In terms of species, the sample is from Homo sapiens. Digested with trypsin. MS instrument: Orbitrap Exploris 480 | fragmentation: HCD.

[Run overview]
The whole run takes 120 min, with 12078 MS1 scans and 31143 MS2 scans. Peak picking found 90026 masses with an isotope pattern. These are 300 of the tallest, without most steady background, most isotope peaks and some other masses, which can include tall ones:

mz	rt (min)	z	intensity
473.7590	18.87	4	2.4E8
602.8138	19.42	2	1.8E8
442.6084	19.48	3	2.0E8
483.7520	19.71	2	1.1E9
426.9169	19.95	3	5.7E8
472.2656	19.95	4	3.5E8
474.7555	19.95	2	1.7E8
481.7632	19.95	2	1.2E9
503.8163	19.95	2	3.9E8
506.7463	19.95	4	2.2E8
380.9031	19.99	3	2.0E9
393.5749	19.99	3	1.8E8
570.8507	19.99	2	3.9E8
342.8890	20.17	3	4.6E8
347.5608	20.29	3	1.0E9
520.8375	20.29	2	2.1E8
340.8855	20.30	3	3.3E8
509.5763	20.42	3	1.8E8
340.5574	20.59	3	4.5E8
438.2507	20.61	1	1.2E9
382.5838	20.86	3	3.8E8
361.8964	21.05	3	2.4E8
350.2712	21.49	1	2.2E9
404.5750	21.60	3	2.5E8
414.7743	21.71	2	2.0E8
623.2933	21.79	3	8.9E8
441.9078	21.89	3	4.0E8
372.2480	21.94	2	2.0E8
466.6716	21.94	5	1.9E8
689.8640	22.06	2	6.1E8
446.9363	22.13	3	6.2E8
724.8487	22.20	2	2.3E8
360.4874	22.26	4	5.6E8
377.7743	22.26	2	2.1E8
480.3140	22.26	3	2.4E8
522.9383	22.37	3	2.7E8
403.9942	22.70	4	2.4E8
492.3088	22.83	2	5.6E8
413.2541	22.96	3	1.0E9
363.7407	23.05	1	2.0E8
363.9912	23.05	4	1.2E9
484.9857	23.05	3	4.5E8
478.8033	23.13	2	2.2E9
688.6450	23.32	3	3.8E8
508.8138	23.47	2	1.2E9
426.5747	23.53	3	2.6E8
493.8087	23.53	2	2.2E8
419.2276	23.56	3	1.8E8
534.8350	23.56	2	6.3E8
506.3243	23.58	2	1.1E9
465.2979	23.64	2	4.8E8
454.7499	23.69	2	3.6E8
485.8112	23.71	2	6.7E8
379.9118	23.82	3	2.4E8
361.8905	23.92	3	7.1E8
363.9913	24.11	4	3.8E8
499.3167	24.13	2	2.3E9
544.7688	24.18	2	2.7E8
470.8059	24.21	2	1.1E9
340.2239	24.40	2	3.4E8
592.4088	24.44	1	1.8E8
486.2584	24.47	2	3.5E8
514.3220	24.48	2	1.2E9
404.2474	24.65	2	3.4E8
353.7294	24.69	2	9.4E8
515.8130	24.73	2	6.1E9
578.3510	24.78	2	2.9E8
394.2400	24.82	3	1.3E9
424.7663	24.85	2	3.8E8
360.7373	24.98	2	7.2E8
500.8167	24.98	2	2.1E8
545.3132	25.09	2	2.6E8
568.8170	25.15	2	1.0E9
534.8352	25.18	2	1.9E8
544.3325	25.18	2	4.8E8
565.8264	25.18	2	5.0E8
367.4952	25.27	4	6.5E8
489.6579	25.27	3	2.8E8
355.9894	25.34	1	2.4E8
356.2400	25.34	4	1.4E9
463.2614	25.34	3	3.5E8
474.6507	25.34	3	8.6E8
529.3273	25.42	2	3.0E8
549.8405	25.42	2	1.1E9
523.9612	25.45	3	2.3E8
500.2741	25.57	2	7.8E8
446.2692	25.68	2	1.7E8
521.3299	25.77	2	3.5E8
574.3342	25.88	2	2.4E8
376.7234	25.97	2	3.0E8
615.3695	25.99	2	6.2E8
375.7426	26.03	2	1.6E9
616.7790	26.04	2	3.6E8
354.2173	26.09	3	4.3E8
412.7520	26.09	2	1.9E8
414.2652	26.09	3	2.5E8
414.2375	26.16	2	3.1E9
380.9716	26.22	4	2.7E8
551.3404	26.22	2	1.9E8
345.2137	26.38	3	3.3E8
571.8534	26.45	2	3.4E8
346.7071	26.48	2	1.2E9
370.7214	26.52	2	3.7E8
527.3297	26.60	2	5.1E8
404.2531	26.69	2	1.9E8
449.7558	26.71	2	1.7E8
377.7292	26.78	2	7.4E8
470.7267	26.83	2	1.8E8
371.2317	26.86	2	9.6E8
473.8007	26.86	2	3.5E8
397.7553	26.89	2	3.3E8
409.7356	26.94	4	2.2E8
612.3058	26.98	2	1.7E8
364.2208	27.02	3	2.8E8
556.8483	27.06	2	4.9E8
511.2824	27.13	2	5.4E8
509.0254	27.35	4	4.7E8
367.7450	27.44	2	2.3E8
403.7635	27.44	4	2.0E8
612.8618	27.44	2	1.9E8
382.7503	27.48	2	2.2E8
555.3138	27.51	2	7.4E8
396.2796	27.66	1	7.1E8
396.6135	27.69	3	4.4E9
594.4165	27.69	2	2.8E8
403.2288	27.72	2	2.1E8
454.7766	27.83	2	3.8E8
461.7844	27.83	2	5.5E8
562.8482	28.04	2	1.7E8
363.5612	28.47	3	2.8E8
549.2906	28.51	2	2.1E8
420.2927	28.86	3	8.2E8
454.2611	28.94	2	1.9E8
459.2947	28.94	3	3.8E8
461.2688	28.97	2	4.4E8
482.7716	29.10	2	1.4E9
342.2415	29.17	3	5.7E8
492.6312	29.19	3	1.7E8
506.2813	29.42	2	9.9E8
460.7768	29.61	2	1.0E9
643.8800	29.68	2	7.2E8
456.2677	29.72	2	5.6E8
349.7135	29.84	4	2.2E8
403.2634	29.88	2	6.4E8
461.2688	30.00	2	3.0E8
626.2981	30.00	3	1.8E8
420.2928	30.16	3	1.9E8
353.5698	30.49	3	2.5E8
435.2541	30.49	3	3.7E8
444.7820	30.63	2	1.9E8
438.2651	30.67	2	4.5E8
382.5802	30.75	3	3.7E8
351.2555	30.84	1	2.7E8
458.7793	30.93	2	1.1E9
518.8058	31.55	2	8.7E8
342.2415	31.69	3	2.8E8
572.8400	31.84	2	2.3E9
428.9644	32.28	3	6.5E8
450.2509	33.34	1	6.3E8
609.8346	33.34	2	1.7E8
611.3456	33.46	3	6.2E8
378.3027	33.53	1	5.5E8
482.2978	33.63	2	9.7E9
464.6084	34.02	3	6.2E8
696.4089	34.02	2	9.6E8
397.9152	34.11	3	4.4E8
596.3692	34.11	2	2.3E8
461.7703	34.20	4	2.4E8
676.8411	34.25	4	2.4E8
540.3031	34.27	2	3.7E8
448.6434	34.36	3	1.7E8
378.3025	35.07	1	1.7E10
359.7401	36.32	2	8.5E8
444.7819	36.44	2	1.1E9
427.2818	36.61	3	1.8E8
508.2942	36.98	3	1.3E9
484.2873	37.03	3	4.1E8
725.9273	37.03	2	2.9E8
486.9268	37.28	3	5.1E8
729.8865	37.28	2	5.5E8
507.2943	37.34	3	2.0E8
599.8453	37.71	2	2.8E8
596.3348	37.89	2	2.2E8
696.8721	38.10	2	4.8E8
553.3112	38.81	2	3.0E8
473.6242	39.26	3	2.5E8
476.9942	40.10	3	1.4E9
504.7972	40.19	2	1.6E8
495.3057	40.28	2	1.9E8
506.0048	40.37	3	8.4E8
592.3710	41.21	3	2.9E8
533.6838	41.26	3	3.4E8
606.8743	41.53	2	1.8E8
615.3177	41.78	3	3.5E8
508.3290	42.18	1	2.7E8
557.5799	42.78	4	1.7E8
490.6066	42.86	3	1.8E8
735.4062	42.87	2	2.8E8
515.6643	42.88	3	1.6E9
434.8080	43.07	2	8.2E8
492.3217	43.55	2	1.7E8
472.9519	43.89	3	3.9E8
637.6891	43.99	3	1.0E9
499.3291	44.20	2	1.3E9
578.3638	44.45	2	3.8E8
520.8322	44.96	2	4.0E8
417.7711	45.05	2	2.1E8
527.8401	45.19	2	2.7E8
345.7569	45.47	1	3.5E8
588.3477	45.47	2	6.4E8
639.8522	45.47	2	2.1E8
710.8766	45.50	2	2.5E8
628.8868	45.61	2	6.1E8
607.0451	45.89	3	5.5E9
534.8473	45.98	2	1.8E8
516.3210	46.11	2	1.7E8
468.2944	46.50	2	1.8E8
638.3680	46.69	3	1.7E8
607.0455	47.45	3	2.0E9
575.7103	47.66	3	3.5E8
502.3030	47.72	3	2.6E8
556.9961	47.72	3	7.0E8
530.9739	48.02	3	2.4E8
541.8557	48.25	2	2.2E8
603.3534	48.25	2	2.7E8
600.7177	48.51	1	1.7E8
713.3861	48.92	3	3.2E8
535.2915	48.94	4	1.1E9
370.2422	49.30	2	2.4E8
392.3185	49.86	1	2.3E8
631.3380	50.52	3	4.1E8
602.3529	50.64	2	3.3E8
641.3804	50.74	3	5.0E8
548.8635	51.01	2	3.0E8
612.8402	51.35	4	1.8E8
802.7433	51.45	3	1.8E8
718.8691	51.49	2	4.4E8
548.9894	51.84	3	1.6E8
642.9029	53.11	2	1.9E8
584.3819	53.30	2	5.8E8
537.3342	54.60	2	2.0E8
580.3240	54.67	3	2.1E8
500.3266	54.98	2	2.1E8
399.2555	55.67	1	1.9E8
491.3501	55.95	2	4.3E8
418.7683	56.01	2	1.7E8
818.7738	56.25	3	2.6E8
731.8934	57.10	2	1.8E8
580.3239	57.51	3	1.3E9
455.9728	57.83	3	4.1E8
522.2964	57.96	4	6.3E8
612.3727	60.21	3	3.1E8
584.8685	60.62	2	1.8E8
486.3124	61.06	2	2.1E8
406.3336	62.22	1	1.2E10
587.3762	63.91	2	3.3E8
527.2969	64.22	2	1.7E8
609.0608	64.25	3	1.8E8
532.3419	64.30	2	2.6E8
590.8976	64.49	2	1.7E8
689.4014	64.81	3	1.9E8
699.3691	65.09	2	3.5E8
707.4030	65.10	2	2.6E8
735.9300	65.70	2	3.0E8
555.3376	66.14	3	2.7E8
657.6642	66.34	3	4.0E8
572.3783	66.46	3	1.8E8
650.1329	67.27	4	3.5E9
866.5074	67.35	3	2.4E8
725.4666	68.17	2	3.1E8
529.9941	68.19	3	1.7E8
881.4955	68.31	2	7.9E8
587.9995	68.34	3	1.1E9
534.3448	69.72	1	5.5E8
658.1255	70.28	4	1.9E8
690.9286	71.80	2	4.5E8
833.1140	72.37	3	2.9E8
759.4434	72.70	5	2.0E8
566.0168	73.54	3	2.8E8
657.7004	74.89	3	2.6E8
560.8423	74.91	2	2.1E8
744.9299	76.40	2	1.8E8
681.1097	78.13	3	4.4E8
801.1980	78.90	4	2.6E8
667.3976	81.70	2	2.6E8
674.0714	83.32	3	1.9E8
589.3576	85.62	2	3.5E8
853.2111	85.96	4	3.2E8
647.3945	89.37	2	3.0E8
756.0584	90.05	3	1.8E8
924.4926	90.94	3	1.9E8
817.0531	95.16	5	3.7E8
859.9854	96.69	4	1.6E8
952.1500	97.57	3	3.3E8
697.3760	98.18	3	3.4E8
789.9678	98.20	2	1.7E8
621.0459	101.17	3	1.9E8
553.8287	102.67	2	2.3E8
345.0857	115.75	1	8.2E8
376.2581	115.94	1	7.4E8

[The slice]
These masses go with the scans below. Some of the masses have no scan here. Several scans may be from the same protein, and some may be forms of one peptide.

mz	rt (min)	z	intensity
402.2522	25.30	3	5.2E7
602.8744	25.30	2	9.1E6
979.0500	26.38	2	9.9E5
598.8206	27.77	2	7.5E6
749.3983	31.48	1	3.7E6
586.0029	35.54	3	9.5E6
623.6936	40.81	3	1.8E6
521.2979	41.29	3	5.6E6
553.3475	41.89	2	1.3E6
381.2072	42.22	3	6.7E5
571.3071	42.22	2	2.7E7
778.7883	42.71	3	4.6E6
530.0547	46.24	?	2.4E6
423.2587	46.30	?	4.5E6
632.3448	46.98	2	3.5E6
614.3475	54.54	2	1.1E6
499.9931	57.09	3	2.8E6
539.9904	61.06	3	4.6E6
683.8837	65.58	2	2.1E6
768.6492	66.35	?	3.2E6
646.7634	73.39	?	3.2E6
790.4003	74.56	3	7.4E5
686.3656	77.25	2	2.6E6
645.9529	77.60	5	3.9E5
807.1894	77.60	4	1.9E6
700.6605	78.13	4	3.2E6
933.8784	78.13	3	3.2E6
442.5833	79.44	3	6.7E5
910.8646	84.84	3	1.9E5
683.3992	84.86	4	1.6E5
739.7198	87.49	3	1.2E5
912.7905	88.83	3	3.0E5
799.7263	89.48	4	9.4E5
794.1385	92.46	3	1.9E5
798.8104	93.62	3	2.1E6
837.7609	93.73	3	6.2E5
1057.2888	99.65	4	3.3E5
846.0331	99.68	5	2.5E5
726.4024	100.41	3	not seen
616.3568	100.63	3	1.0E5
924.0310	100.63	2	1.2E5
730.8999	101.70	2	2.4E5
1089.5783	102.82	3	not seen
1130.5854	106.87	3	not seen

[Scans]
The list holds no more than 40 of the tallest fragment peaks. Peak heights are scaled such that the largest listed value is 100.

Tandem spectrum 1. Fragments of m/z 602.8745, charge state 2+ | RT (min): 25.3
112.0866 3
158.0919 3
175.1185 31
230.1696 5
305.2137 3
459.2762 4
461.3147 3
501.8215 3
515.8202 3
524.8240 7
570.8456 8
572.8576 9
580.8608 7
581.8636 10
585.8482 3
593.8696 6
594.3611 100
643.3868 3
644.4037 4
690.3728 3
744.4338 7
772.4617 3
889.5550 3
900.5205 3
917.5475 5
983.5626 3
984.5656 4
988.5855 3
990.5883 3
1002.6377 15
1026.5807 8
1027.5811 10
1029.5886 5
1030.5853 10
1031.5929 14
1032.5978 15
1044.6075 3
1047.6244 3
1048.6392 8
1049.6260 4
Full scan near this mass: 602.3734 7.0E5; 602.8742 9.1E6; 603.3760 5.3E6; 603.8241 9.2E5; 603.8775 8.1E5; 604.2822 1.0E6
Plausible peptides:
1. (tmtpro)-RTVQQLR	strong, 95%
Interpreted peaks:
112.0866 → imm(R-NH3)
158.0919 → y1-NH3
175.1185 → y1
305.2137 → intact tag
459.2762 → b5++
461.3147 → b1
515.8202 → b6++
593.8696 → prec-H2O++
594.3611 → prec-NH3++
643.3868 → y5
644.4037 → b3-NH3
744.4338 → y6
772.4617 → b4-NH3
889.5550 → a5
900.5205 → b5-NH3
917.5475 → b5

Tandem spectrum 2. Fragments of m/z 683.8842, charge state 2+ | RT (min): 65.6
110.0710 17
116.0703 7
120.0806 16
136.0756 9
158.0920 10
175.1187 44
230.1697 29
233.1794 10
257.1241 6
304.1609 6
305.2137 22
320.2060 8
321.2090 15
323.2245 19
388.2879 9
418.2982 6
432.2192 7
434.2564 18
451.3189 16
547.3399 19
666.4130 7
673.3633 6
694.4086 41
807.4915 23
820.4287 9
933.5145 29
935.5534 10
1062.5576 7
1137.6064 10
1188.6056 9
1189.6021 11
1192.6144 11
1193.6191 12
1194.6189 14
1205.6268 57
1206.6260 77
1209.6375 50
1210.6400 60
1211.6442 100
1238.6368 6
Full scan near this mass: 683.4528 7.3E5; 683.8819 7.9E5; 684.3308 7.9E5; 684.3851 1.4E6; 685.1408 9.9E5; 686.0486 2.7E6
Plausible peptides:
1. (tmtpro)-ELFIQQER	very strong, 99%
Interpreted peaks:
120.0806 → imm(F)
158.0920 → y1-NH3
175.1187 → y1
304.1609 → y2
305.2137 → intact tag
432.2192 → y3
434.2564 → b1
547.3399 → b2
666.4130 → a3
673.3633 → y5
694.4086 → b3
807.4915 → b4
820.4287 → y6
933.5145 → y7
935.5534 → b5

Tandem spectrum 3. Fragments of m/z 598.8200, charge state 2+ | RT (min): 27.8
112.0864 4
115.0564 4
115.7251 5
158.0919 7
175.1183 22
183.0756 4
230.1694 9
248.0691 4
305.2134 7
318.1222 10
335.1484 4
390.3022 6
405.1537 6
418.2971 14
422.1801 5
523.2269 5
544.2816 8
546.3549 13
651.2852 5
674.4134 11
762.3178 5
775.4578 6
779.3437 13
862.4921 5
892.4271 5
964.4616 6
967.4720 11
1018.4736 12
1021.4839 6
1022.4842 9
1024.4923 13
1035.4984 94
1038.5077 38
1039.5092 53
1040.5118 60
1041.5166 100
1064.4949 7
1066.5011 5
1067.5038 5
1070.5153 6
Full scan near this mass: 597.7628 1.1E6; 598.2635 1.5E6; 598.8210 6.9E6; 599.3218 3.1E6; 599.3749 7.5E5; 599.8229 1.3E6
Plausible peptides:
1. (tmtpro)-LQQTSC(cam)R	very strong, 99%
Interpreted peaks:
112.0864 → imm(R-NH3)
158.0919 → y1-NH3
175.1183 → y1
305.2134 → intact tag
318.1222 → y2-NH3
335.1484 → y2
390.3022 → a1
405.1537 → y3-NH3
418.2971 → b1
422.1801 → y3
523.2269 → y4
546.3549 → b2
651.2852 → y5
674.4134 → b3
762.3178 → y6-NH3
775.4578 → b4
779.3437 → y6
862.4921 → b5

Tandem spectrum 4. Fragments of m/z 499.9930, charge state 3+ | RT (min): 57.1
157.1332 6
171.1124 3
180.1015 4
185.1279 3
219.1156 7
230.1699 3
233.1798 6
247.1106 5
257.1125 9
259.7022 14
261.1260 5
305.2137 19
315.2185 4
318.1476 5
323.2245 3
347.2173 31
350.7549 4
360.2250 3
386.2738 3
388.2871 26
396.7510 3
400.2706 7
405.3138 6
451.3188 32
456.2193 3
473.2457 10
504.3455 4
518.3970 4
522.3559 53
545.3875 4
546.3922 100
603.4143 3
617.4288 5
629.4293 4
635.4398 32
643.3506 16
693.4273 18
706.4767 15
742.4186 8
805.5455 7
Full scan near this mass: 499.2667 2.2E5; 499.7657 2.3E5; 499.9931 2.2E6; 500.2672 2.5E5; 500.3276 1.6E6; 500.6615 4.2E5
Plausible peptides:
1. K(tmtpro)LM(ox)VALAK(tmtpro)	moderate, 80%
2. (tmtpro)-KLM(ox)VALAK(tmtpro)	very weak, 15%
Too few site-determining ions to place the modification firmly.
Interpreted peaks, assuming the first:
157.1332 → AL-CO internal
171.1124 → VA internal
185.1279 → AL internal
219.1156 → M(ox)V-CO internal
247.1106 → M(ox)V internal
261.1260 → LM(ox) internal
305.2137 → intact tag
318.1476 → M(ox)VA internal
347.2173 → b3++
396.7510 → b4++
405.3138 → a1
451.3188 → y1
504.3455 → y2-H2O
518.3970 → a2
522.3559 → y2
546.3922 → b2
617.4288 → y3-H2O
629.4293 → b3-CH4SO
635.4398 → y3
693.4273 → b3
706.4767 → y4
805.5455 → y5

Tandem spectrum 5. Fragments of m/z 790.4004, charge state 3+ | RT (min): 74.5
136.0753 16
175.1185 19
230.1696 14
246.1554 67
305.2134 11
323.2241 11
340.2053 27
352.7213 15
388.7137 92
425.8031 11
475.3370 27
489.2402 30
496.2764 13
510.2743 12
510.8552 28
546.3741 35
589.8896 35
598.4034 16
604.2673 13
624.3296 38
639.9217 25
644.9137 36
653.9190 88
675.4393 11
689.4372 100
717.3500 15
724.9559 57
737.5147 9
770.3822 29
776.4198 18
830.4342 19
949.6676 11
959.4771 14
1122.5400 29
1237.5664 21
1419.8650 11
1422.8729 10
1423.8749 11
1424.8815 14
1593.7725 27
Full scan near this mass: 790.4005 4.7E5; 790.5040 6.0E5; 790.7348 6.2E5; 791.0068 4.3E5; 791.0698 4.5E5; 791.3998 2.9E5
Plausible peptides:
1. (tmtpro)-RAEDGSVIDYELIDQDAR	very strong, 99%
Interpreted peaks:
136.0753 → imm(Y)
175.1185 → y1
246.1554 → y2
305.2134 → intact tag
388.7137 → b4++
489.2402 → y4
510.2743 → b7++
604.2673 → y5
624.3296 → b9++
717.3500 → y6
770.3822 → b11++
776.4198 → b4
830.4342 → y7
959.4771 → y8
1122.5400 → y9
1237.5664 → y10
1593.7725 → y14

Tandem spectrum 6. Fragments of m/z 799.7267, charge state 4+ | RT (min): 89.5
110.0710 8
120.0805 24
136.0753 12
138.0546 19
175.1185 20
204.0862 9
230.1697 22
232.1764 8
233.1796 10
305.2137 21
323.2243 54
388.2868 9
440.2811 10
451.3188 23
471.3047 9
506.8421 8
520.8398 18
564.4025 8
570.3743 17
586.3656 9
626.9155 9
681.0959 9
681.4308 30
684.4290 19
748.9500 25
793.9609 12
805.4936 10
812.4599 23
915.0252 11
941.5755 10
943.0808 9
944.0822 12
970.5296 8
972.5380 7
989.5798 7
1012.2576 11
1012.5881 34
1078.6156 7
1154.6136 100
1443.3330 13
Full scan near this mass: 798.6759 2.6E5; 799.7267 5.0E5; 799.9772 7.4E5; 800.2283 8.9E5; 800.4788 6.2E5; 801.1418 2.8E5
Plausible peptides:
1. (tmtpro)-K(tmtpro)FGVVLDEIK(tmtpro)PSSAPELQAVR	very strong, 99%
Interpreted peaks:
120.0805 → imm(F)
175.1185 → y1
305.2137 → intact tag
471.3047 → b3++
520.8398 → b4++
570.3743 → b5++
586.3656 → y5
626.9155 → b6++
681.4308 → b10+++
684.4290 → b7++
748.9500 → b8++
793.9609 → y12++
805.4936 → b9++
812.4599 → y7
915.0252 → y14++
970.5296 → y9
972.5380 → y15++
1078.6156 → y17++
1154.6136 → y11

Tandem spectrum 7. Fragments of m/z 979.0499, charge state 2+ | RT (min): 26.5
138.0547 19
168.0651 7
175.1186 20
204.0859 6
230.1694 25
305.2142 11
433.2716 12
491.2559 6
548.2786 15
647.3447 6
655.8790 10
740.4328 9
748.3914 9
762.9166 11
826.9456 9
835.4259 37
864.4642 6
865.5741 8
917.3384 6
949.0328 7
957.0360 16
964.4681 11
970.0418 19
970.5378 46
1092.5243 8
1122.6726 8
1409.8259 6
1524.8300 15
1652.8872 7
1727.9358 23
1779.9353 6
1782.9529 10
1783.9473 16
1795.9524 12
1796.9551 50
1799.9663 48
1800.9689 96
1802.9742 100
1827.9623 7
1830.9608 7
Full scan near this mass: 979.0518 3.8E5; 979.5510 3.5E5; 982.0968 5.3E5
Plausible peptides:
1. (tmtpro)-QK(tmtpro)QESTVGGGTTR	very strong, 99%
Interpreted peaks:
175.1186 → y1
305.2142 → intact tag
433.2716 → b1
491.2559 → y5
548.2786 → y6
647.3447 → y7
655.8790 → b6++
748.3914 → y8
762.9166 → y12++
835.4259 → y9
865.5741 → b2
964.4681 → y10
970.0418 → prec-H2O++
970.5378 → prec-NH3++
1092.5243 → y11
1122.6726 → b4
1409.8259 → b7
1524.8300 → y12

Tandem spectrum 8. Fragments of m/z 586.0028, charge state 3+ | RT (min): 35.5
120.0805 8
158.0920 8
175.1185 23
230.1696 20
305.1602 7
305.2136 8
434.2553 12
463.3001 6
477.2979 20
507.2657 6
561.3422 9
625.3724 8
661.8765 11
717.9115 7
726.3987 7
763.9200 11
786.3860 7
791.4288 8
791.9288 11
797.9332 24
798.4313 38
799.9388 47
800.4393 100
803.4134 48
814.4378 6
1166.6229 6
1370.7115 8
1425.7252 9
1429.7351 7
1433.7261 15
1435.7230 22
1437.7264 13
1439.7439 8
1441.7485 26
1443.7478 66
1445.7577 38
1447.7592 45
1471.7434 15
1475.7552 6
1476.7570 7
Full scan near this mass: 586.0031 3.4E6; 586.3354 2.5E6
Plausible peptides:
1. (tmtpro)-ESK(tmtpro)PAQGQFR	very strong, 99%
Interpreted peaks:
120.0805 → imm(F)
158.0920 → y1-NH3
175.1185 → y1
305.1602 → y2-NH3
305.2136 → intact tag
434.2553 → b1
477.2979 → b3++
507.2657 → y4
561.3422 → b5++
625.3724 → b6++
661.8765 → y9++
717.9115 → b8++
786.3860 → y7-NH3
803.4134 → y7

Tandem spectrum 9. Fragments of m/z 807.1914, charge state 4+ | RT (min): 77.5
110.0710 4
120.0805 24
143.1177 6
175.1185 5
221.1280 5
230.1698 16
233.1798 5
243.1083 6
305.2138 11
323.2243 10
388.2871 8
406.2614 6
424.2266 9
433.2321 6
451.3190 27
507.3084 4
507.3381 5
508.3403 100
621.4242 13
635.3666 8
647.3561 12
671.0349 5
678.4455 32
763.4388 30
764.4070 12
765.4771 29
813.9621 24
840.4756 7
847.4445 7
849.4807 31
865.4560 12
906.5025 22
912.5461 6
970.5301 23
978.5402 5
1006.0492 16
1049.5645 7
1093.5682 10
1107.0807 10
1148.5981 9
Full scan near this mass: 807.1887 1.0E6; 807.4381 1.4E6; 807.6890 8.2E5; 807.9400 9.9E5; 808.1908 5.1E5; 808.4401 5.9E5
Plausible peptides:
1. (tmtpro)-TTQETIDK(tmtpro)TANQASDTFSGIGK(tmtpro)	very strong, 99%
Interpreted peaks:
120.0805 → imm(F)
243.1083 → NQ internal
305.2138 → intact tag
406.2614 → b1
451.3190 → y1
507.3084 → b2
508.3403 → y2
621.4242 → y3
635.3666 → b3
678.4455 → y4
763.4388 → b8++
764.4070 → b4
765.4771 → y5
813.9621 → b9++
840.4756 → b10-H2O++
847.4445 → b5-H2O
849.4807 → b10++
865.4560 → b5
906.5025 → b11++
912.5461 → y6
970.5301 → b12++
978.5402 → b6
1006.0492 → b13++
1049.5645 → b14++
1093.5682 → b7
1107.0807 → b15++
1148.5981 → b16-H2O++

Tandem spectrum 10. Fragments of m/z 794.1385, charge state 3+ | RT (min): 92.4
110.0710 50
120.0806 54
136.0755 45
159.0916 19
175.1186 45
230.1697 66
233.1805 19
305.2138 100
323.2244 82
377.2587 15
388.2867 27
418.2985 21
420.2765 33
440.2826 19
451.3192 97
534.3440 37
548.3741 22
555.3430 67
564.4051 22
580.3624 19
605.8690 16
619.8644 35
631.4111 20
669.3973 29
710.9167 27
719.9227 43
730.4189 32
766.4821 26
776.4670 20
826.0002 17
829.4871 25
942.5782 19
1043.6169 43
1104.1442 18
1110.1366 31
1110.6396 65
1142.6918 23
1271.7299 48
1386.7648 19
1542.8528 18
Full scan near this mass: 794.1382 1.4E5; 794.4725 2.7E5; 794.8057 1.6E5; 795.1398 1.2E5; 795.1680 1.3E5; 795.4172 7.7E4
Plausible peptides:
1. (tmtpro)-TK(tmtpro)GVDEVTIVNILTNR	very strong, 99%
Interpreted peaks:
175.1186 → y1
305.2138 → intact tag
440.2826 → IVNI internal
555.3430 → b5++
619.8644 → b6++
669.3973 → b7++
710.9167 → b8-H2O++
719.9227 → b8++
730.4189 → y6
776.4670 → b9++
826.0002 → b10++
829.4871 → y7
942.5782 → y8
1043.6169 → y9
1142.6918 → y10
1271.7299 → y11
1386.7648 → y12
1542.8528 → y14

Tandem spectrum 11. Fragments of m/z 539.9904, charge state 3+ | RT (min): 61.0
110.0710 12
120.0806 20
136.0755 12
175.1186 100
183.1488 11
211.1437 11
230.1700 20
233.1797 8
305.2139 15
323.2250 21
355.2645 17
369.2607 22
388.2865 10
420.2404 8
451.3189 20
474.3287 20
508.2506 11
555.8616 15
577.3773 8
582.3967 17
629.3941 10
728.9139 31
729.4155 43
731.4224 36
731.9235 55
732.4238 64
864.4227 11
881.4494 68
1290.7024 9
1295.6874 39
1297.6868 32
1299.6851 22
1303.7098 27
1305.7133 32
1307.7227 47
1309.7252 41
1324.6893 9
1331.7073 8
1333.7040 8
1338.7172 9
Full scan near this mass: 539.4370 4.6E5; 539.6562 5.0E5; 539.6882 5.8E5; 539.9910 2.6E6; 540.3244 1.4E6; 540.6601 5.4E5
Plausible peptides:
1. (tmtpro)-K(tmtpro)PLYFADR	very strong, 98%
Interpreted peaks:
120.0806 → imm(F)
136.0755 → imm(Y)
175.1186 → y1
305.2139 → intact tag
369.2607 → b1++
474.3287 → b3++
508.2506 → y4
555.8616 → b4++
629.3941 → b5++
864.4227 → y7-NH3
881.4494 → y7

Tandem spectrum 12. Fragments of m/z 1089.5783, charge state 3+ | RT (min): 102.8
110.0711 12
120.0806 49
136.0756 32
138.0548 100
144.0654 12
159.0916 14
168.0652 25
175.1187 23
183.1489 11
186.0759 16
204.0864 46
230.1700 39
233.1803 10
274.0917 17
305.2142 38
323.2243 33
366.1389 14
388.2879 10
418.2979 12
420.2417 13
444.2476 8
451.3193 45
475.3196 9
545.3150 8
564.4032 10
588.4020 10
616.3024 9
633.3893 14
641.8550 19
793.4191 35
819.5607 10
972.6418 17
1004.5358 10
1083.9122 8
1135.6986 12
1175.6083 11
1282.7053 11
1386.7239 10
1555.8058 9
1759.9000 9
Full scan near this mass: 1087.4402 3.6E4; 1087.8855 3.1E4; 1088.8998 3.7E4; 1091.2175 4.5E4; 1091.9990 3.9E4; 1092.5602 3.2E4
Plausible peptides:
1. (tmtpro)-GGNTLTGLALNYIFEN(deam)SFK(tmtpro)PEAGSR selected as M+1	very weak, 15%
2. (tmtpro)-GGNTLTGLALN(deam)YIFEN(deam)SFK(tmtpro)PEAGSR	very weak, 15%
3. none of these	moderate, 70%
The extra dalton could be deamidation or an isotope peak.
Interpreted peaks, assuming the first:
120.0806 → imm(F)
136.0756 → imm(Y)
175.1187 → y1
305.2142 → intact tag
616.3024 → y6
641.8550 → y9++
1282.7053 → y9

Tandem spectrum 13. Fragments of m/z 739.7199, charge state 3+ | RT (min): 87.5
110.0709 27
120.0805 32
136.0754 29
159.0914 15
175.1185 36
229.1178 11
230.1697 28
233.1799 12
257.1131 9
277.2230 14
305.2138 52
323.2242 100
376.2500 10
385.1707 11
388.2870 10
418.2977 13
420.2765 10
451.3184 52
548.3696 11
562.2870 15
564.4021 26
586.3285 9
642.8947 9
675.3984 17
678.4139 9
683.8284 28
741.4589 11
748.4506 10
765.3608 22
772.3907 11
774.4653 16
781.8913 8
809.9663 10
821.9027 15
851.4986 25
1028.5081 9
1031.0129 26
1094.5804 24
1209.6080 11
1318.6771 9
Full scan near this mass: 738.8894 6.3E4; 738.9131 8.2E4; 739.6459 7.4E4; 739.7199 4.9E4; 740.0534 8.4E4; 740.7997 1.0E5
Plausible peptides:
1. (tmtpro)-DRFGIDDQDYLVSLTR	strong, 90%
Interpreted peaks:
120.0805 → imm(F)
136.0754 → imm(Y)
175.1185 → y1
305.2138 → intact tag
562.2870 → b7++
683.8284 → b9++
765.3608 → b10++
821.9027 → b11++
851.4986 → y7
1094.5804 → y9
1209.6080 → y10

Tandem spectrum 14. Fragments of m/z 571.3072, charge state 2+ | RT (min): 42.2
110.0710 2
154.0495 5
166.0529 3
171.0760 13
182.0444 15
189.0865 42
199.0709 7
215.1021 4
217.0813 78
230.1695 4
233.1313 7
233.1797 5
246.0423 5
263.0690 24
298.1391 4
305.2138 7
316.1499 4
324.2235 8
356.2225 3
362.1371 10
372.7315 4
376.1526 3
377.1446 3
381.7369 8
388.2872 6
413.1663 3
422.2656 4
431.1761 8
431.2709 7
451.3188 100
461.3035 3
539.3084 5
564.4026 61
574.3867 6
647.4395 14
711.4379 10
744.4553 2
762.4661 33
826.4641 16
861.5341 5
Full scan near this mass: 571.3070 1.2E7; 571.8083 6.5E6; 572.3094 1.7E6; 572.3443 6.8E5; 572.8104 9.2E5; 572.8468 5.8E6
Plausible peptides:
1. SEVDM(ox)LK(tmtpro)	very strong, 99%
Interpreted peaks:
189.0865 → a2
199.0709 → b2-H2O
215.1021 → VD internal
217.0813 → b2
263.0690 → DM(ox) internal
298.1391 → b3-H2O
305.2138 → intact tag
316.1499 → b3
362.1371 → VDM(ox) internal
376.1526 → DM(ox)L internal
413.1663 → b4-H2O
431.1761 → b4
451.3188 → y1
539.3084 → prec-CH4SO++
564.4026 → y2
647.4395 → y3-CH4SO
711.4379 → y3
762.4661 → y4-CH4SO
826.4641 → y4
861.5341 → y5-CH4SO

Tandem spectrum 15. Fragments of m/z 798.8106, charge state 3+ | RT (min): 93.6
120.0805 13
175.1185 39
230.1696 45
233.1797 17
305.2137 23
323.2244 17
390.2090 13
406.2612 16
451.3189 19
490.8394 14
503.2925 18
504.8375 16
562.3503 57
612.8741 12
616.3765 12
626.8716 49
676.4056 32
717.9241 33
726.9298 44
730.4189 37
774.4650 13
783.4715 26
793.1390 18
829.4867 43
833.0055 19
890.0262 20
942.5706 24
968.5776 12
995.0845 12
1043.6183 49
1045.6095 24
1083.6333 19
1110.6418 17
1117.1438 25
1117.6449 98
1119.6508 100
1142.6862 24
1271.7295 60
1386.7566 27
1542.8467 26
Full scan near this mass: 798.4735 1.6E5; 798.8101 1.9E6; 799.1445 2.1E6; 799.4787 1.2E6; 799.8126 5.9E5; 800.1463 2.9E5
Plausible peptides: none found

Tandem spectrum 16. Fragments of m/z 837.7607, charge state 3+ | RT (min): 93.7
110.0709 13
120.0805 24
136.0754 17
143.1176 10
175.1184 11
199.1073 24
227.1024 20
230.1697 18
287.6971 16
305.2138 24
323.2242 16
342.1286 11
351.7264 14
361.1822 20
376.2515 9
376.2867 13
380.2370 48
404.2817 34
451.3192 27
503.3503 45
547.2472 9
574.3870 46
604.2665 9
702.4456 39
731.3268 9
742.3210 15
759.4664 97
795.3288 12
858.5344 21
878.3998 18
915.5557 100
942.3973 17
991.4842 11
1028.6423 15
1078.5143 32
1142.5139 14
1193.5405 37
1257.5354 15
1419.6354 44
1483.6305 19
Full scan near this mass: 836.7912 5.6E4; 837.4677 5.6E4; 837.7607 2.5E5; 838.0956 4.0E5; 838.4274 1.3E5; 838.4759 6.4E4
Plausible peptides:
1. (tmtpro)-VVAQGVGIPEDSIFTM(ox)ADRGE	very strong, 99%
Interpreted peaks:
120.0805 → imm(F)
199.1073 → PE-CO internal
227.1024 → PE internal
305.2138 → intact tag
342.1286 → PED internal
361.1822 → y3
376.2867 → a1
404.2817 → b1
503.3503 → b2
547.2472 → y5
574.3870 → b3
702.4456 → b4
731.3268 → y7-CH4SO
742.3210 → y13++
759.4664 → b5
795.3288 → y7
858.5344 → b6
878.3998 → y8-CH4SO
915.5557 → b7
942.3973 → y8
991.4842 → y9-CH4SO
1028.6423 → b8
1078.5143 → y10-CH4SO
1142.5139 → y10
1193.5405 → y11-CH4SO
1257.5354 → y11
1419.6354 → y13-CH4SO
1483.6305 → y13

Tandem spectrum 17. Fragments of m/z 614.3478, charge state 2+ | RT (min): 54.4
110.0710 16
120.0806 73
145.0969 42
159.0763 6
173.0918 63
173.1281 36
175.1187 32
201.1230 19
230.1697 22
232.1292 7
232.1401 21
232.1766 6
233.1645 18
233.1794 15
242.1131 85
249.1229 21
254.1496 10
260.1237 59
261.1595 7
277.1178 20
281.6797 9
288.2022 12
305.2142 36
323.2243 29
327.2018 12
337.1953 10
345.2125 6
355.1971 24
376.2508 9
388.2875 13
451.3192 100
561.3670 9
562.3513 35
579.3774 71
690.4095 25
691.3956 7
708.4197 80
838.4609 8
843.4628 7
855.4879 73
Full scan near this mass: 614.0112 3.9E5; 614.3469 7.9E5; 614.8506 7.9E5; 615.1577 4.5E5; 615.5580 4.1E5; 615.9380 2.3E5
Plausible peptides:
1. TASLFEQK(tmtpro)	very strong, 99%
Interpreted peaks:
120.0806 → imm(F)
145.0969 → a2
159.0763 → AS internal
173.0918 → b2
173.1281 → SL-CO internal
201.1230 → SL internal
232.1292 → a3
233.1645 → LF-CO internal
242.1131 → b3-H2O
249.1229 → FE-CO internal
260.1237 → b3
261.1595 → LF internal
277.1178 → FE internal
305.2142 → intact tag
355.1971 → b4-H2O
451.3192 → y1
561.3670 → y2-H2O
562.3513 → y2-NH3
579.3774 → y2
690.4095 → y3-H2O
691.3956 → y3-NH3
708.4197 → y3
838.4609 → y4-NH3
855.4879 → y4

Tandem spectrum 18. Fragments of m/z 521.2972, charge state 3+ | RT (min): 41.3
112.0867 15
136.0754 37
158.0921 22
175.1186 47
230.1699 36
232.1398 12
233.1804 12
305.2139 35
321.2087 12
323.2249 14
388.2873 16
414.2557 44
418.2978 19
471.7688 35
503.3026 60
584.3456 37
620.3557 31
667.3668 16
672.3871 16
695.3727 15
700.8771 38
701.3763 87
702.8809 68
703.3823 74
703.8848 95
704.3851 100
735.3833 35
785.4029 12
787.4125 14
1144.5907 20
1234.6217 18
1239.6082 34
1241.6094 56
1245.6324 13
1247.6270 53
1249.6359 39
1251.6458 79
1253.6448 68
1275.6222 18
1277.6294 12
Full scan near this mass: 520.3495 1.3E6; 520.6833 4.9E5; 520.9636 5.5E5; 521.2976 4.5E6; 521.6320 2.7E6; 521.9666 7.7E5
Plausible peptides:
1. (tmtpro)-ISDDK(tmtpro)YGR	very strong, 99%
Interpreted peaks:
112.0867 → imm(R-NH3)
136.0754 → imm(Y)
158.0921 → y1-NH3
175.1186 → y1
232.1398 → y2
305.2139 → intact tag
414.2557 → y4++
418.2978 → b1
471.7688 → y5++
584.3456 → b5++
620.3557 → b3
735.3833 → b4
1144.5907 → y7

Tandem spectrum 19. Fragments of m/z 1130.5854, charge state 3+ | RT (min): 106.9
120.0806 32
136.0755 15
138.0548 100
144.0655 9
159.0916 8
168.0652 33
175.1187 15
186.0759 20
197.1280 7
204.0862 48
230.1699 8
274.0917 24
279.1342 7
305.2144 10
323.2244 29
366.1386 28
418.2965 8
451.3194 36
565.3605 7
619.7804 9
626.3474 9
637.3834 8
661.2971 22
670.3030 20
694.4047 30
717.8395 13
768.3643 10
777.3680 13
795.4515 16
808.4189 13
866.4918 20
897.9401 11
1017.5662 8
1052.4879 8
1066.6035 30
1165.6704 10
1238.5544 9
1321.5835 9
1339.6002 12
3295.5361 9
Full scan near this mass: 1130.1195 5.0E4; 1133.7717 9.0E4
Plausible peptides:
1. (tmtpro)-M(ox)QDLDEDATLTQLATAWVSLATGGEK(tmtpro) selected as M+1	strong, 90%
Interpreted peaks:
159.0916 → imm(W)
305.2144 → intact tag
451.3194 → y1
637.3834 → y3
694.4047 → y4
795.4515 → y5
808.4189 → b4
866.4918 → y6
1052.4879 → b6
1066.6035 → y8
1165.6704 → y9
1238.5544 → b8
1321.5835 → b9-H2O
1339.6002 → b9

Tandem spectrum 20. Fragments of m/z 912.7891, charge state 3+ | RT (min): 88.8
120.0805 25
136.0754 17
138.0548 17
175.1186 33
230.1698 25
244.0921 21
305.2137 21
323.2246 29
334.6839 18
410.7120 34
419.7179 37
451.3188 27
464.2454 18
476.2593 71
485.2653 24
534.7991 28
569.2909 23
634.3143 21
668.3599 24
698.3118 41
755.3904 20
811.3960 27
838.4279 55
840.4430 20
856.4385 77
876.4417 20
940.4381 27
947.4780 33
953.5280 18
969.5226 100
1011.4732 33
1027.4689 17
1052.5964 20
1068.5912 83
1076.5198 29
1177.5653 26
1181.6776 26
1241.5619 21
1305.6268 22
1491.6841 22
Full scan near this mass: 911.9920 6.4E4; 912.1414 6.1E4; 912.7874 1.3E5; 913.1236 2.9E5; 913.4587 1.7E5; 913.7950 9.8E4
Plausible peptides:
1. (tmtpro)-M(diox)TVSTLVLGEGATEAEISM(ox)TSTR	strong, 85%
2. none of these	very weak, 15%
Interpreted peaks:
175.1186 → y1
244.0921 → GEG internal
305.2137 → intact tag
464.2454 → y4
569.2909 → b2
634.3143 → y6-CH4SO
668.3599 → b3
698.3118 → y6
755.3904 → b4
811.3960 → y7
838.4279 → b5-H2O
856.4385 → b5
876.4417 → y8-CH4SO
940.4381 → y8
947.4780 → y9-CH4SO
969.5226 → b6
1011.4732 → y9
1068.5912 → b7
1076.5198 → y10-CH4SO
1177.5653 → y11-CH4SO
1181.6776 → b8
1241.5619 → y11
1305.6268 → y13-CH4SO
1491.6841 → y15-CH4SO

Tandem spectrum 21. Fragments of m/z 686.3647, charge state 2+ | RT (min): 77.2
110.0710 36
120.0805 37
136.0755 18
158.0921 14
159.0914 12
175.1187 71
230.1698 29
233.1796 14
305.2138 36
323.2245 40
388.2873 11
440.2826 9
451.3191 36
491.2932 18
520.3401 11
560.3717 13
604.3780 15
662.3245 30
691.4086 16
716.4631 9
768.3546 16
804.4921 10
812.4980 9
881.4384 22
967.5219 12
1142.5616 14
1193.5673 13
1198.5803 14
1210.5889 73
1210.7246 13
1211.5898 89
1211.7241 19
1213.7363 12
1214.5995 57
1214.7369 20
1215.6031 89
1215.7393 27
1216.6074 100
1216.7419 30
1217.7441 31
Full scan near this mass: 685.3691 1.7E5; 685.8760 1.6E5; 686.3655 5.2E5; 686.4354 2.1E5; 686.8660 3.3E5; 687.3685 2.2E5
Plausible peptides:
1. (tmtpro)-WISIM(diox)TER	strong, 90%
Interpreted peaks:
158.0921 → y1-NH3
159.0914 → imm(W)
175.1187 → y1
305.2138 → intact tag
491.2932 → b1
604.3780 → b2
691.4086 → b3
768.3546 → y6
804.4921 → b4
881.4384 → y7
967.5219 → b5

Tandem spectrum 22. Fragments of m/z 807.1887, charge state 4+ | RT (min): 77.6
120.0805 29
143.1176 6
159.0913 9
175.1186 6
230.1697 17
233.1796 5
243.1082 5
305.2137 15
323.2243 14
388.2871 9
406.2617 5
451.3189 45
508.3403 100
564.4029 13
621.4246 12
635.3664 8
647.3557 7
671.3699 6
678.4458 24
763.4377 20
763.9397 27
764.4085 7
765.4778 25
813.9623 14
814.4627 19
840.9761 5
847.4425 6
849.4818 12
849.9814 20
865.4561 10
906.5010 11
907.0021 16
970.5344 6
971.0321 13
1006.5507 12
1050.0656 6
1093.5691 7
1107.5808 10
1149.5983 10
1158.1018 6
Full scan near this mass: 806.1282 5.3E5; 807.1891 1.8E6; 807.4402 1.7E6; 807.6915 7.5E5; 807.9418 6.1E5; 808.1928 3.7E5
Same precursor as scan 9 and at about the same time. The peaks in common include scan 9's b10++, b11++, b12++, y1, y2, y3, y4 and y5.
Plausible peptides:
1. (tmtpro)-TTQETIDK(tmtpro)TANQASDTFSGIGK(tmtpro)	very strong, 99%
Interpreted peaks:
120.0805 → imm(F)
243.1082 → NQ internal
305.2137 → intact tag
406.2617 → b1
451.3189 → y1
508.3403 → y2
621.4246 → y3
635.3664 → b3
678.4458 → y4
763.4377 → b8++
763.9397 → b8++ isotope
764.4085 → b4
765.4778 → y5
813.9623 → b9++
814.4627 → b9++ isotope
847.4425 → b5-H2O
849.4818 → b10++
849.9814 → b10++ isotope
865.4561 → b5
906.5010 → b11++
907.0021 → b11++ isotope
970.5344 → b12++
971.0321 → b12++ isotope
1093.5691 → b7

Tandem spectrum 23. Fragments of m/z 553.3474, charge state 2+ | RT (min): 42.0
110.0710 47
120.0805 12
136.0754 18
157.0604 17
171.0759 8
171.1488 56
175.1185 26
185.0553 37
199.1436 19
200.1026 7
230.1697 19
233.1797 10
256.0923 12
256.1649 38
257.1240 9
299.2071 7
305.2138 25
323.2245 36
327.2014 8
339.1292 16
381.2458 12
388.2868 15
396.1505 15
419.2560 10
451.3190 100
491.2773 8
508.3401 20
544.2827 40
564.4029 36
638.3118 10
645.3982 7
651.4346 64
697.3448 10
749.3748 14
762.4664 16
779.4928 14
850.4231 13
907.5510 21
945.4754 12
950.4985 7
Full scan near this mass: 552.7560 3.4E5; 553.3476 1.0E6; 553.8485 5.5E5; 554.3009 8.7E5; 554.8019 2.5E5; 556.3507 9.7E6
Plausible peptides:
1. VVGAQSLK(tmtpro)	very strong, 99%
Interpreted peaks:
171.1488 → a2
199.1436 → b2
200.1026 → AQ internal
256.1649 → b3
257.1240 → GAQ internal
299.2071 → a4
305.2138 → intact tag
327.2014 → b4
381.2458 → y4-H2O++
451.3190 → y1
564.4029 → y2
651.4346 → y3
762.4664 → y4-NH3
779.4928 → y4
907.5510 → y6

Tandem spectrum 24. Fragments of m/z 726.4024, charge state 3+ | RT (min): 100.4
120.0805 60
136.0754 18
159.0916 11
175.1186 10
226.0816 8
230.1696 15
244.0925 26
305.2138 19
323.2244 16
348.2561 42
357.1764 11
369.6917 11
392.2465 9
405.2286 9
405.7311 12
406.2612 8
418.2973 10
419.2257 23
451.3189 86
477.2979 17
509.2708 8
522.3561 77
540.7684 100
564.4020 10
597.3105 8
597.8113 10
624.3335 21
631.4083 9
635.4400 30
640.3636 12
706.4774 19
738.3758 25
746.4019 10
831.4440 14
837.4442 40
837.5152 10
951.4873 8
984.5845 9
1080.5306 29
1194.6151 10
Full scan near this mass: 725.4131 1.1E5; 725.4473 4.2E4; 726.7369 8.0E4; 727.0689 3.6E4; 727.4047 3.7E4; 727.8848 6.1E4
Plausible peptides:
1. (tmtpro)-TAM(ox)NVNEIFMAIAK(tmtpro)	strong, 90%
Interpreted peaks:
120.0805 → imm(F)
226.0816 → NE-H2O internal
244.0925 → NE internal
305.2138 → intact tag
357.1764 → NEI internal
406.2612 → b1
451.3189 → y1
477.2979 → b2
522.3561 → y2
624.3335 → b3
635.4400 → y3
706.4774 → y4
738.3758 → b4
837.4442 → b5
837.5152 → y5
951.4873 → b6
984.5845 → y6
1080.5306 → b7

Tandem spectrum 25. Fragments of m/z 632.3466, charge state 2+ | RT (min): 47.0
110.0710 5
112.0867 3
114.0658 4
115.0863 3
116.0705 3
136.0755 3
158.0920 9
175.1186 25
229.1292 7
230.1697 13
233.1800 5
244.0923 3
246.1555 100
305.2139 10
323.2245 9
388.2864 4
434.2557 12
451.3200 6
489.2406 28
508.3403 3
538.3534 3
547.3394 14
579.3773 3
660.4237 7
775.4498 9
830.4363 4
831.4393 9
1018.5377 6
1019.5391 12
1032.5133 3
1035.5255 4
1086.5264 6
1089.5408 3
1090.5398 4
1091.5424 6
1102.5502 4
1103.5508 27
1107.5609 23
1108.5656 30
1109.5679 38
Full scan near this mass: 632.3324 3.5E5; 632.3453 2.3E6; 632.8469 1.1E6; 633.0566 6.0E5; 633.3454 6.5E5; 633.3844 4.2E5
Against scan 5, the neutral mass is about 1105.50 Da lighter. Shared peaks include scan 5's y1, y2, y4 and y7.
Plausible peptides:
1. (tmtpro)-ELIDQDAR	very strong, 99%
Interpreted peaks:
112.0867 → imm(R-NH3)
158.0920 → y1-NH3
175.1186 → y1
229.1292 → y2-NH3
244.0923 → DQ internal
246.1555 → y2
305.2139 → intact tag
434.2557 → b1
489.2406 → y4
547.3394 → b2
660.4237 → b3
775.4498 → b4
830.4363 → y7
1018.5377 → b6

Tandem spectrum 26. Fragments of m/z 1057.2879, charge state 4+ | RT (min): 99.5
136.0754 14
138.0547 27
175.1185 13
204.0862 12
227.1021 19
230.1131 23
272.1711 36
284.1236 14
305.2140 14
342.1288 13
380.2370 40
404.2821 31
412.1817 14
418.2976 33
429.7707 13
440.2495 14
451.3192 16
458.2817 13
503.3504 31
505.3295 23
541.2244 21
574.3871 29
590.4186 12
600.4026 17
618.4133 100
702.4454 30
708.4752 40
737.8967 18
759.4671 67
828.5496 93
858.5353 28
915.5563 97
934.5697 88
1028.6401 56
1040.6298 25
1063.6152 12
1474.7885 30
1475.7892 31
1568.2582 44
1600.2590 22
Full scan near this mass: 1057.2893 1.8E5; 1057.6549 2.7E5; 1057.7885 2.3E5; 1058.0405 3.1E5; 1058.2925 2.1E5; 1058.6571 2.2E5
Relative to scan 16, this peptide measures about 1714.86 Da heavier. The peaks in common include that scan's b1, b2, b3, b4, b5, b6, b7 and b8.
Plausible peptides:
1. (tmtpro)-VVAQGVGIPEDSIFTM(ox)ADRGEC(cam)VPGEQEPEPILIPR	strong, 90%
Interpreted peaks:
175.1185 → y1
227.1021 → PE internal
272.1711 → y2
284.1236 → PGE internal
305.2140 → intact tag
342.1288 → PED internal
404.2821 → b1
412.1817 → PGEQ internal
503.3504 → b2
541.2244 → PGEQE internal
574.3871 → b3
702.4454 → b4
708.4752 → y6
737.8967 → y13++
759.4671 → b5
858.5353 → b6
915.5563 → b7
934.5697 → y8
1028.6401 → b8
1063.6152 → y9
1474.7885 → y13
1475.7892 → y13 isotope

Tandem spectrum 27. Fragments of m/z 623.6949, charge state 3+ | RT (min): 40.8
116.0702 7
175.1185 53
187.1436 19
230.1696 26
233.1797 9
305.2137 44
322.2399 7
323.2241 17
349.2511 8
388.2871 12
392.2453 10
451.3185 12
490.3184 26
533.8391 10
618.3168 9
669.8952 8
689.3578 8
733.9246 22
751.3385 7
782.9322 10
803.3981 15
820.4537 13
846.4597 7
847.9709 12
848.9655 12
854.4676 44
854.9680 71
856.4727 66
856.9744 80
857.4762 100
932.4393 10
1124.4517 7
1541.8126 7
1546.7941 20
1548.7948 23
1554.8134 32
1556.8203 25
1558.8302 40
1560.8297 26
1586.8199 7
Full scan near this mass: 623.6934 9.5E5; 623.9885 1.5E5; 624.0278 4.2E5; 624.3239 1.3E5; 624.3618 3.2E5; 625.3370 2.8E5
Plausible peptides:
1. (tmtpro)-SIK(tmtpro)ENASAGVER	very strong, 99%
Interpreted peaks:
175.1185 → y1
305.2137 → intact tag
392.2453 → b1
533.8391 → b4++
618.3168 → y6
669.8952 → b7++
689.3578 → y7
733.9246 → b9++
803.3981 → y8
932.4393 → y9

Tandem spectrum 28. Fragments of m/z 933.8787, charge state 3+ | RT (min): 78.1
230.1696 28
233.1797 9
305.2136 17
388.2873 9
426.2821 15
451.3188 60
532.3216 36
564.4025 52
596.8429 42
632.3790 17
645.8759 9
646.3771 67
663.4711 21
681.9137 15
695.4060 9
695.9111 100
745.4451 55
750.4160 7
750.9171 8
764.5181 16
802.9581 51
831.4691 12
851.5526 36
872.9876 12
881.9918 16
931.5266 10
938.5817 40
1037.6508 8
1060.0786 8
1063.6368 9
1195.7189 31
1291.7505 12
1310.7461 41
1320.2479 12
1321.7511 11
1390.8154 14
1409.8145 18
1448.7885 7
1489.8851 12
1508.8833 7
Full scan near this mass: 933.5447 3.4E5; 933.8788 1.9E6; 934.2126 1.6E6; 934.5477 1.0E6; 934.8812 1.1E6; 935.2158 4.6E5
Plausible peptides:
1. (tmtpro)-GGK(tmtpro)PDEVVVDGTVSSTVLK(tmtpro)	very strong, 99%
Interpreted peaks:
305.2136 → intact tag
426.2821 → b3++
451.3188 → y1
532.3216 → b5++
564.4025 → y2
596.8429 → b6++
646.3771 → b7++
663.4711 → y3
695.9111 → b8++
745.4451 → b9++
764.5181 → y4
802.9581 → b10++
831.4691 → b11++
851.5526 → b3
872.9876 → b12-H2O++
881.9918 → b12++
931.5266 → b13++
938.5817 → y6
1037.6508 → y7
1060.0786 → b16-H2O++
1063.6368 → b5
1195.7189 → y9
1291.7505 → b7
1310.7461 → y10
1390.8154 → b8
1409.8145 → y11
1489.8851 → b9
1508.8833 → y12

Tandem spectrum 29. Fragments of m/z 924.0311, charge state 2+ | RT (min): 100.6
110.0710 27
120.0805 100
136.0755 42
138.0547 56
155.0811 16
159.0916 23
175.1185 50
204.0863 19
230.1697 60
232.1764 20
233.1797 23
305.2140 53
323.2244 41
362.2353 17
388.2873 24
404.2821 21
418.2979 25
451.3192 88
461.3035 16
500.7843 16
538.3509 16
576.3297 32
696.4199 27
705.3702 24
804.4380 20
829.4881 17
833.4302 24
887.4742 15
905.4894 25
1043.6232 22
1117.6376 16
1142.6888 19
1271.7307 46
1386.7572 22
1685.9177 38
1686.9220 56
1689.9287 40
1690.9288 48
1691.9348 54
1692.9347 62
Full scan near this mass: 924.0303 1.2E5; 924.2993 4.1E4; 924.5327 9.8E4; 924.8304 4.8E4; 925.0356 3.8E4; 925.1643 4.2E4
Compared with scan 10, this peptide measures about 533.35 Da lighter. Recurring here: scan 10's y1, y7, y9, y10, y11 and y12.
Plausible peptides:
1. (tmtpro)-GVDEVTIVNILTNR	very strong, 99%
Interpreted peaks:
175.1185 → y1
305.2140 → intact tag
362.2353 → b1
461.3035 → b2
576.3297 → b3
705.3702 → b4
804.4380 → b5
829.4881 → y7
887.4742 → b6-H2O
905.4894 → b6
1043.6232 → y9
1117.6376 → b8
1142.6888 → y10
1271.7307 → y11
1386.7572 → y12

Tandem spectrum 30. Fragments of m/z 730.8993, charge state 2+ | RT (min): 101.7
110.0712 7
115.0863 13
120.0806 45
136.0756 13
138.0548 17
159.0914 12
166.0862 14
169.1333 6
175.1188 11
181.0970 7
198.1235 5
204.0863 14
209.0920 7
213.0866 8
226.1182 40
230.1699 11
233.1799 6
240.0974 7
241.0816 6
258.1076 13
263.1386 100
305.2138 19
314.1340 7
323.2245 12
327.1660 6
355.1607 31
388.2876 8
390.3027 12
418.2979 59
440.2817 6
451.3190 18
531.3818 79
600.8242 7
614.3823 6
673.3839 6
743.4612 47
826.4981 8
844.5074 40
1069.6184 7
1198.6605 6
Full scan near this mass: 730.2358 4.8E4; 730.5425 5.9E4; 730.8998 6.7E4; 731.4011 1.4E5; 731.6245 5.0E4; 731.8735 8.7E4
Plausible peptides:
1. (tmtpro)-ILPDTPQEPF	very strong, 99%
Interpreted peaks:
120.0806 → imm(F)
166.0862 → y1
198.1235 → PQ-CO internal
213.0866 → PD internal
226.1182 → PQ internal
240.0974 → QE-H2O internal
258.1076 → QE internal
263.1386 → y2
305.2138 → intact tag
314.1340 → PDT internal
327.1660 → TPQ internal
355.1607 → PQE internal
390.3027 → a1
418.2979 → b1
531.3818 → b2
743.4612 → b4
826.4981 → b5-H2O
844.5074 → b5
1069.6184 → b7
1198.6605 → b8

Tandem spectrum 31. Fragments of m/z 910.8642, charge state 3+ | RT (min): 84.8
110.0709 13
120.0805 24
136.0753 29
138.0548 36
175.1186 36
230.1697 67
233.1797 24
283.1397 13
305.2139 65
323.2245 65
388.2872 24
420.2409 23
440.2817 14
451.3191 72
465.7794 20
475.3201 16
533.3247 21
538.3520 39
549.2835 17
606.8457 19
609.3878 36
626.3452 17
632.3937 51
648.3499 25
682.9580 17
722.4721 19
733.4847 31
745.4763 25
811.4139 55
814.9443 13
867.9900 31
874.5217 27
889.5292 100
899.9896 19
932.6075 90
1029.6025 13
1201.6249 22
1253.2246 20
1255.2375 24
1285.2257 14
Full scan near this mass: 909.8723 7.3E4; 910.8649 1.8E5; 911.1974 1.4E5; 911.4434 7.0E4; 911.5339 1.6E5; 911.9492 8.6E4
Plausible peptides:
1. (tmtpro)-DIVIEM(ox)EDTK(tmtpro)PLLASK(tmtpro)	very strong, 99%
Interpreted peaks:
305.2139 → intact tag
420.2409 → b1
451.3191 → y1
533.3247 → b2
538.3520 → y2
609.3878 → y3
632.3937 → b3
682.9580 → y7++
722.4721 → y4
733.4847 → y8++
745.4763 → b4
874.5217 → b5
889.5292 → prec-CH4SO+++
899.9896 → b10++
932.6075 → y6
1201.6249 → b8-CH4SO

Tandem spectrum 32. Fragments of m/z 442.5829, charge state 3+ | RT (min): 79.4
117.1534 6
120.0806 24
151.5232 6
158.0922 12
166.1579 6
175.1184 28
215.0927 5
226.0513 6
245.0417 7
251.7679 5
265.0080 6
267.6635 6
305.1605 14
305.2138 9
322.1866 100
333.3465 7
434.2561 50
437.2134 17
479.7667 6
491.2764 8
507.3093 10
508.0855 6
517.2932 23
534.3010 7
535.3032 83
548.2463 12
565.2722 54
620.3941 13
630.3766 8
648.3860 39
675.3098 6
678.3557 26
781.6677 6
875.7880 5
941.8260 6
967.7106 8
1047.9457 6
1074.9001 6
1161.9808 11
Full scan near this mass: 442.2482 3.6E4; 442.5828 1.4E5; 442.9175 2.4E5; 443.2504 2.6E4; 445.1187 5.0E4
Plausible peptides:
1. (tmtpro)-ETLLQDFR	very strong, 99%
Interpreted peaks:
120.0806 → imm(F)
158.0922 → y1-NH3
175.1184 → y1
305.1605 → y2-NH3
305.2138 → intact tag
322.1866 → y2
434.2561 → b1
437.2134 → y3
507.3093 → a2
517.2932 → b2-H2O
535.3032 → b2
548.2463 → y4-NH3
565.2722 → y4
620.3941 → a3
630.3766 → b3-H2O
648.3860 → b3
678.3557 → y5

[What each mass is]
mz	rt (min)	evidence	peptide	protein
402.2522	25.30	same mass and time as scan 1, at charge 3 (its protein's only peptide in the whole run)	(tmtpro)-RTVQQLR	STX17 (or a close relative) (rests on one peptide)
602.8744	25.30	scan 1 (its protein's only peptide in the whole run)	(tmtpro)-RTVQQLR	STX17 (or a close relative) (rests on one peptide)
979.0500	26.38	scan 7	(tmtpro)-QK(tmtpro)QESTVGGGTTR	COL14A1
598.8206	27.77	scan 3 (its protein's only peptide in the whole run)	(tmtpro)-LQQTSC(cam)R	RARRES2 (rests on one peptide)
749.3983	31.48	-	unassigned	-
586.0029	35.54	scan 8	(tmtpro)-ESK(tmtpro)PAQGQFR	COL14A1
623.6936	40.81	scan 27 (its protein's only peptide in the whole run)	(tmtpro)-SIK(tmtpro)ENASAGVER	RAB13 (rests on one peptide)
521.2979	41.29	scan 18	(tmtpro)-ISDDK(tmtpro)YGR	ARCN1
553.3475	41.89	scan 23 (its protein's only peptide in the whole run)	VVGAQSLK(tmtpro)	PGD (rests on one peptide)
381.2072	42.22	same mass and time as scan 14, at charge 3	SEVDM(ox)LK(tmtpro)	ANXA2 (or a close relative)
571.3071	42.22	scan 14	SEVDM(ox)LK(tmtpro)	ANXA2 (or a close relative)
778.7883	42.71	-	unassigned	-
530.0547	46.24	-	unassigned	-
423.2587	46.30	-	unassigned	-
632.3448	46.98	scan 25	(tmtpro)-ELIDQDAR	ANXA2
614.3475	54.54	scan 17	TASLFEQK(tmtpro)	MYOF
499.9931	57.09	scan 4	K(tmtpro)LM(ox)VALAK(tmtpro) (site uncertain)	ANXA2 (or a close relative)
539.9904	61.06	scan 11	(tmtpro)-K(tmtpro)PLYFADR	ANXA2
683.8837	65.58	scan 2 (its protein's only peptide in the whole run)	(tmtpro)-ELFIQQER	LNPEP (rests on one peptide)
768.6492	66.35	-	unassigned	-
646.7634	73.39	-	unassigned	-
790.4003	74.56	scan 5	(tmtpro)-RAEDGSVIDYELIDQDAR	ANXA2
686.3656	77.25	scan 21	(tmtpro)-WISIM(diox)TER	ANXA2 (or a close relative)
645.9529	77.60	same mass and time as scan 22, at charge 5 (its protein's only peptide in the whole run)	(tmtpro)-TTQETIDK(tmtpro)TANQASDTFSGIGK(tmtpro)	ADIRF (rests on one peptide)
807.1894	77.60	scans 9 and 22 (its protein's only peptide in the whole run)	(tmtpro)-TTQETIDK(tmtpro)TANQASDTFSGIGK(tmtpro)	ADIRF (rests on one peptide)
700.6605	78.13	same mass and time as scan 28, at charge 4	(tmtpro)-GGK(tmtpro)PDEVVVDGTVSSTVLK(tmtpro)	COL14A1
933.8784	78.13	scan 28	(tmtpro)-GGK(tmtpro)PDEVVVDGTVSSTVLK(tmtpro)	COL14A1
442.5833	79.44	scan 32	(tmtpro)-ETLLQDFR	AMBP
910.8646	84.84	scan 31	(tmtpro)-DIVIEM(ox)EDTK(tmtpro)PLLASK(tmtpro)	MYOF
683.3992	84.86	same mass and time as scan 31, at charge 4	(tmtpro)-DIVIEM(ox)EDTK(tmtpro)PLLASK(tmtpro)	MYOF
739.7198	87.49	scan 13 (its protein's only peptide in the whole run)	(tmtpro)-DRFGIDDQDYLVSLTR	PIP4K2C (rests on one peptide)
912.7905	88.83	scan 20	(tmtpro)-M(diox)TVSTLVLGEGATEAEISM(ox)TSTR	AMBP
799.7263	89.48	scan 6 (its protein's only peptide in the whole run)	(tmtpro)-K(tmtpro)FGVVLDEIK(tmtpro)PSSAPELQAVR	COPE (rests on one peptide)
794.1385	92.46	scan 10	(tmtpro)-TK(tmtpro)GVDEVTIVNILTNR	ANXA2
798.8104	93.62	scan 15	unassigned	-
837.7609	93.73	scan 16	(tmtpro)-VVAQGVGIPEDSIFTM(ox)ADRGE	AMBP
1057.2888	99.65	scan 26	(tmtpro)-VVAQGVGIPEDSIFTM(ox)ADRGEC(cam)VPGEQEPEPILIPR	AMBP
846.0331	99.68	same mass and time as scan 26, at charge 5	(tmtpro)-VVAQGVGIPEDSIFTM(ox)ADRGEC(cam)VPGEQEPEPILIPR	AMBP
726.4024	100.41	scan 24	(tmtpro)-TAM(ox)NVNEIFMAIAK(tmtpro)	-
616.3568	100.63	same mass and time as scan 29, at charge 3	(tmtpro)-GVDEVTIVNILTNR	ANXA2
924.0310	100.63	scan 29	(tmtpro)-GVDEVTIVNILTNR	ANXA2
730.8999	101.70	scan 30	(tmtpro)-ILPDTPQEPF	COL14A1
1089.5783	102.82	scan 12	(tmtpro)-GGNTLTGLALNYIFEN(deam)SFK(tmtpro)PEAGSR selected as M+1 (only a guess)	COL14A1, if the peptide is right
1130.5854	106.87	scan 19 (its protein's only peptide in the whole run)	(tmtpro)-M(ox)QDLDEDATLTQLATAWVSLATGGEK(tmtpro) selected as M+1	COPE (rests on one peptide)

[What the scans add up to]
- Scans 4, 5, 10, 11, 14, 21, 25 and 29: 8 peptides of Annexin A2 (ANXA2, P07355). These scans cover residues 48-63, 169-176, 179-196, 213-220, 266-273 and 296-302 of its 339 residues. 3 of the peptides could also come from a close relative.
- Scans 6 and 19: 2 peptides of Coatomer subunit epsilon (COPE, O14579). These scans cover residues 65-85 and 172-197 of its 308 residues.
- Scans 7, 8, 28 and 30: 4 peptides of Collagen alpha-1(XIV) chain (COL14A1, Q05707). These scans cover residues 107-116, 392-410, 959-971 and 1294-1303 of its 1796 residues. Scan 12 may belong here too.
- Scans 16, 20, 26 and 32: 4 peptides of Protein AMBP (AMBP, P02760). These scans cover residues 63-85 and 159-202 of its 352 residues.
- Scans 17 and 31: 2 peptides of Myoferlin (MYOF, Q9NZM1). These scans cover residues 1427-1442 and 1937-1944 of its 2061 residues.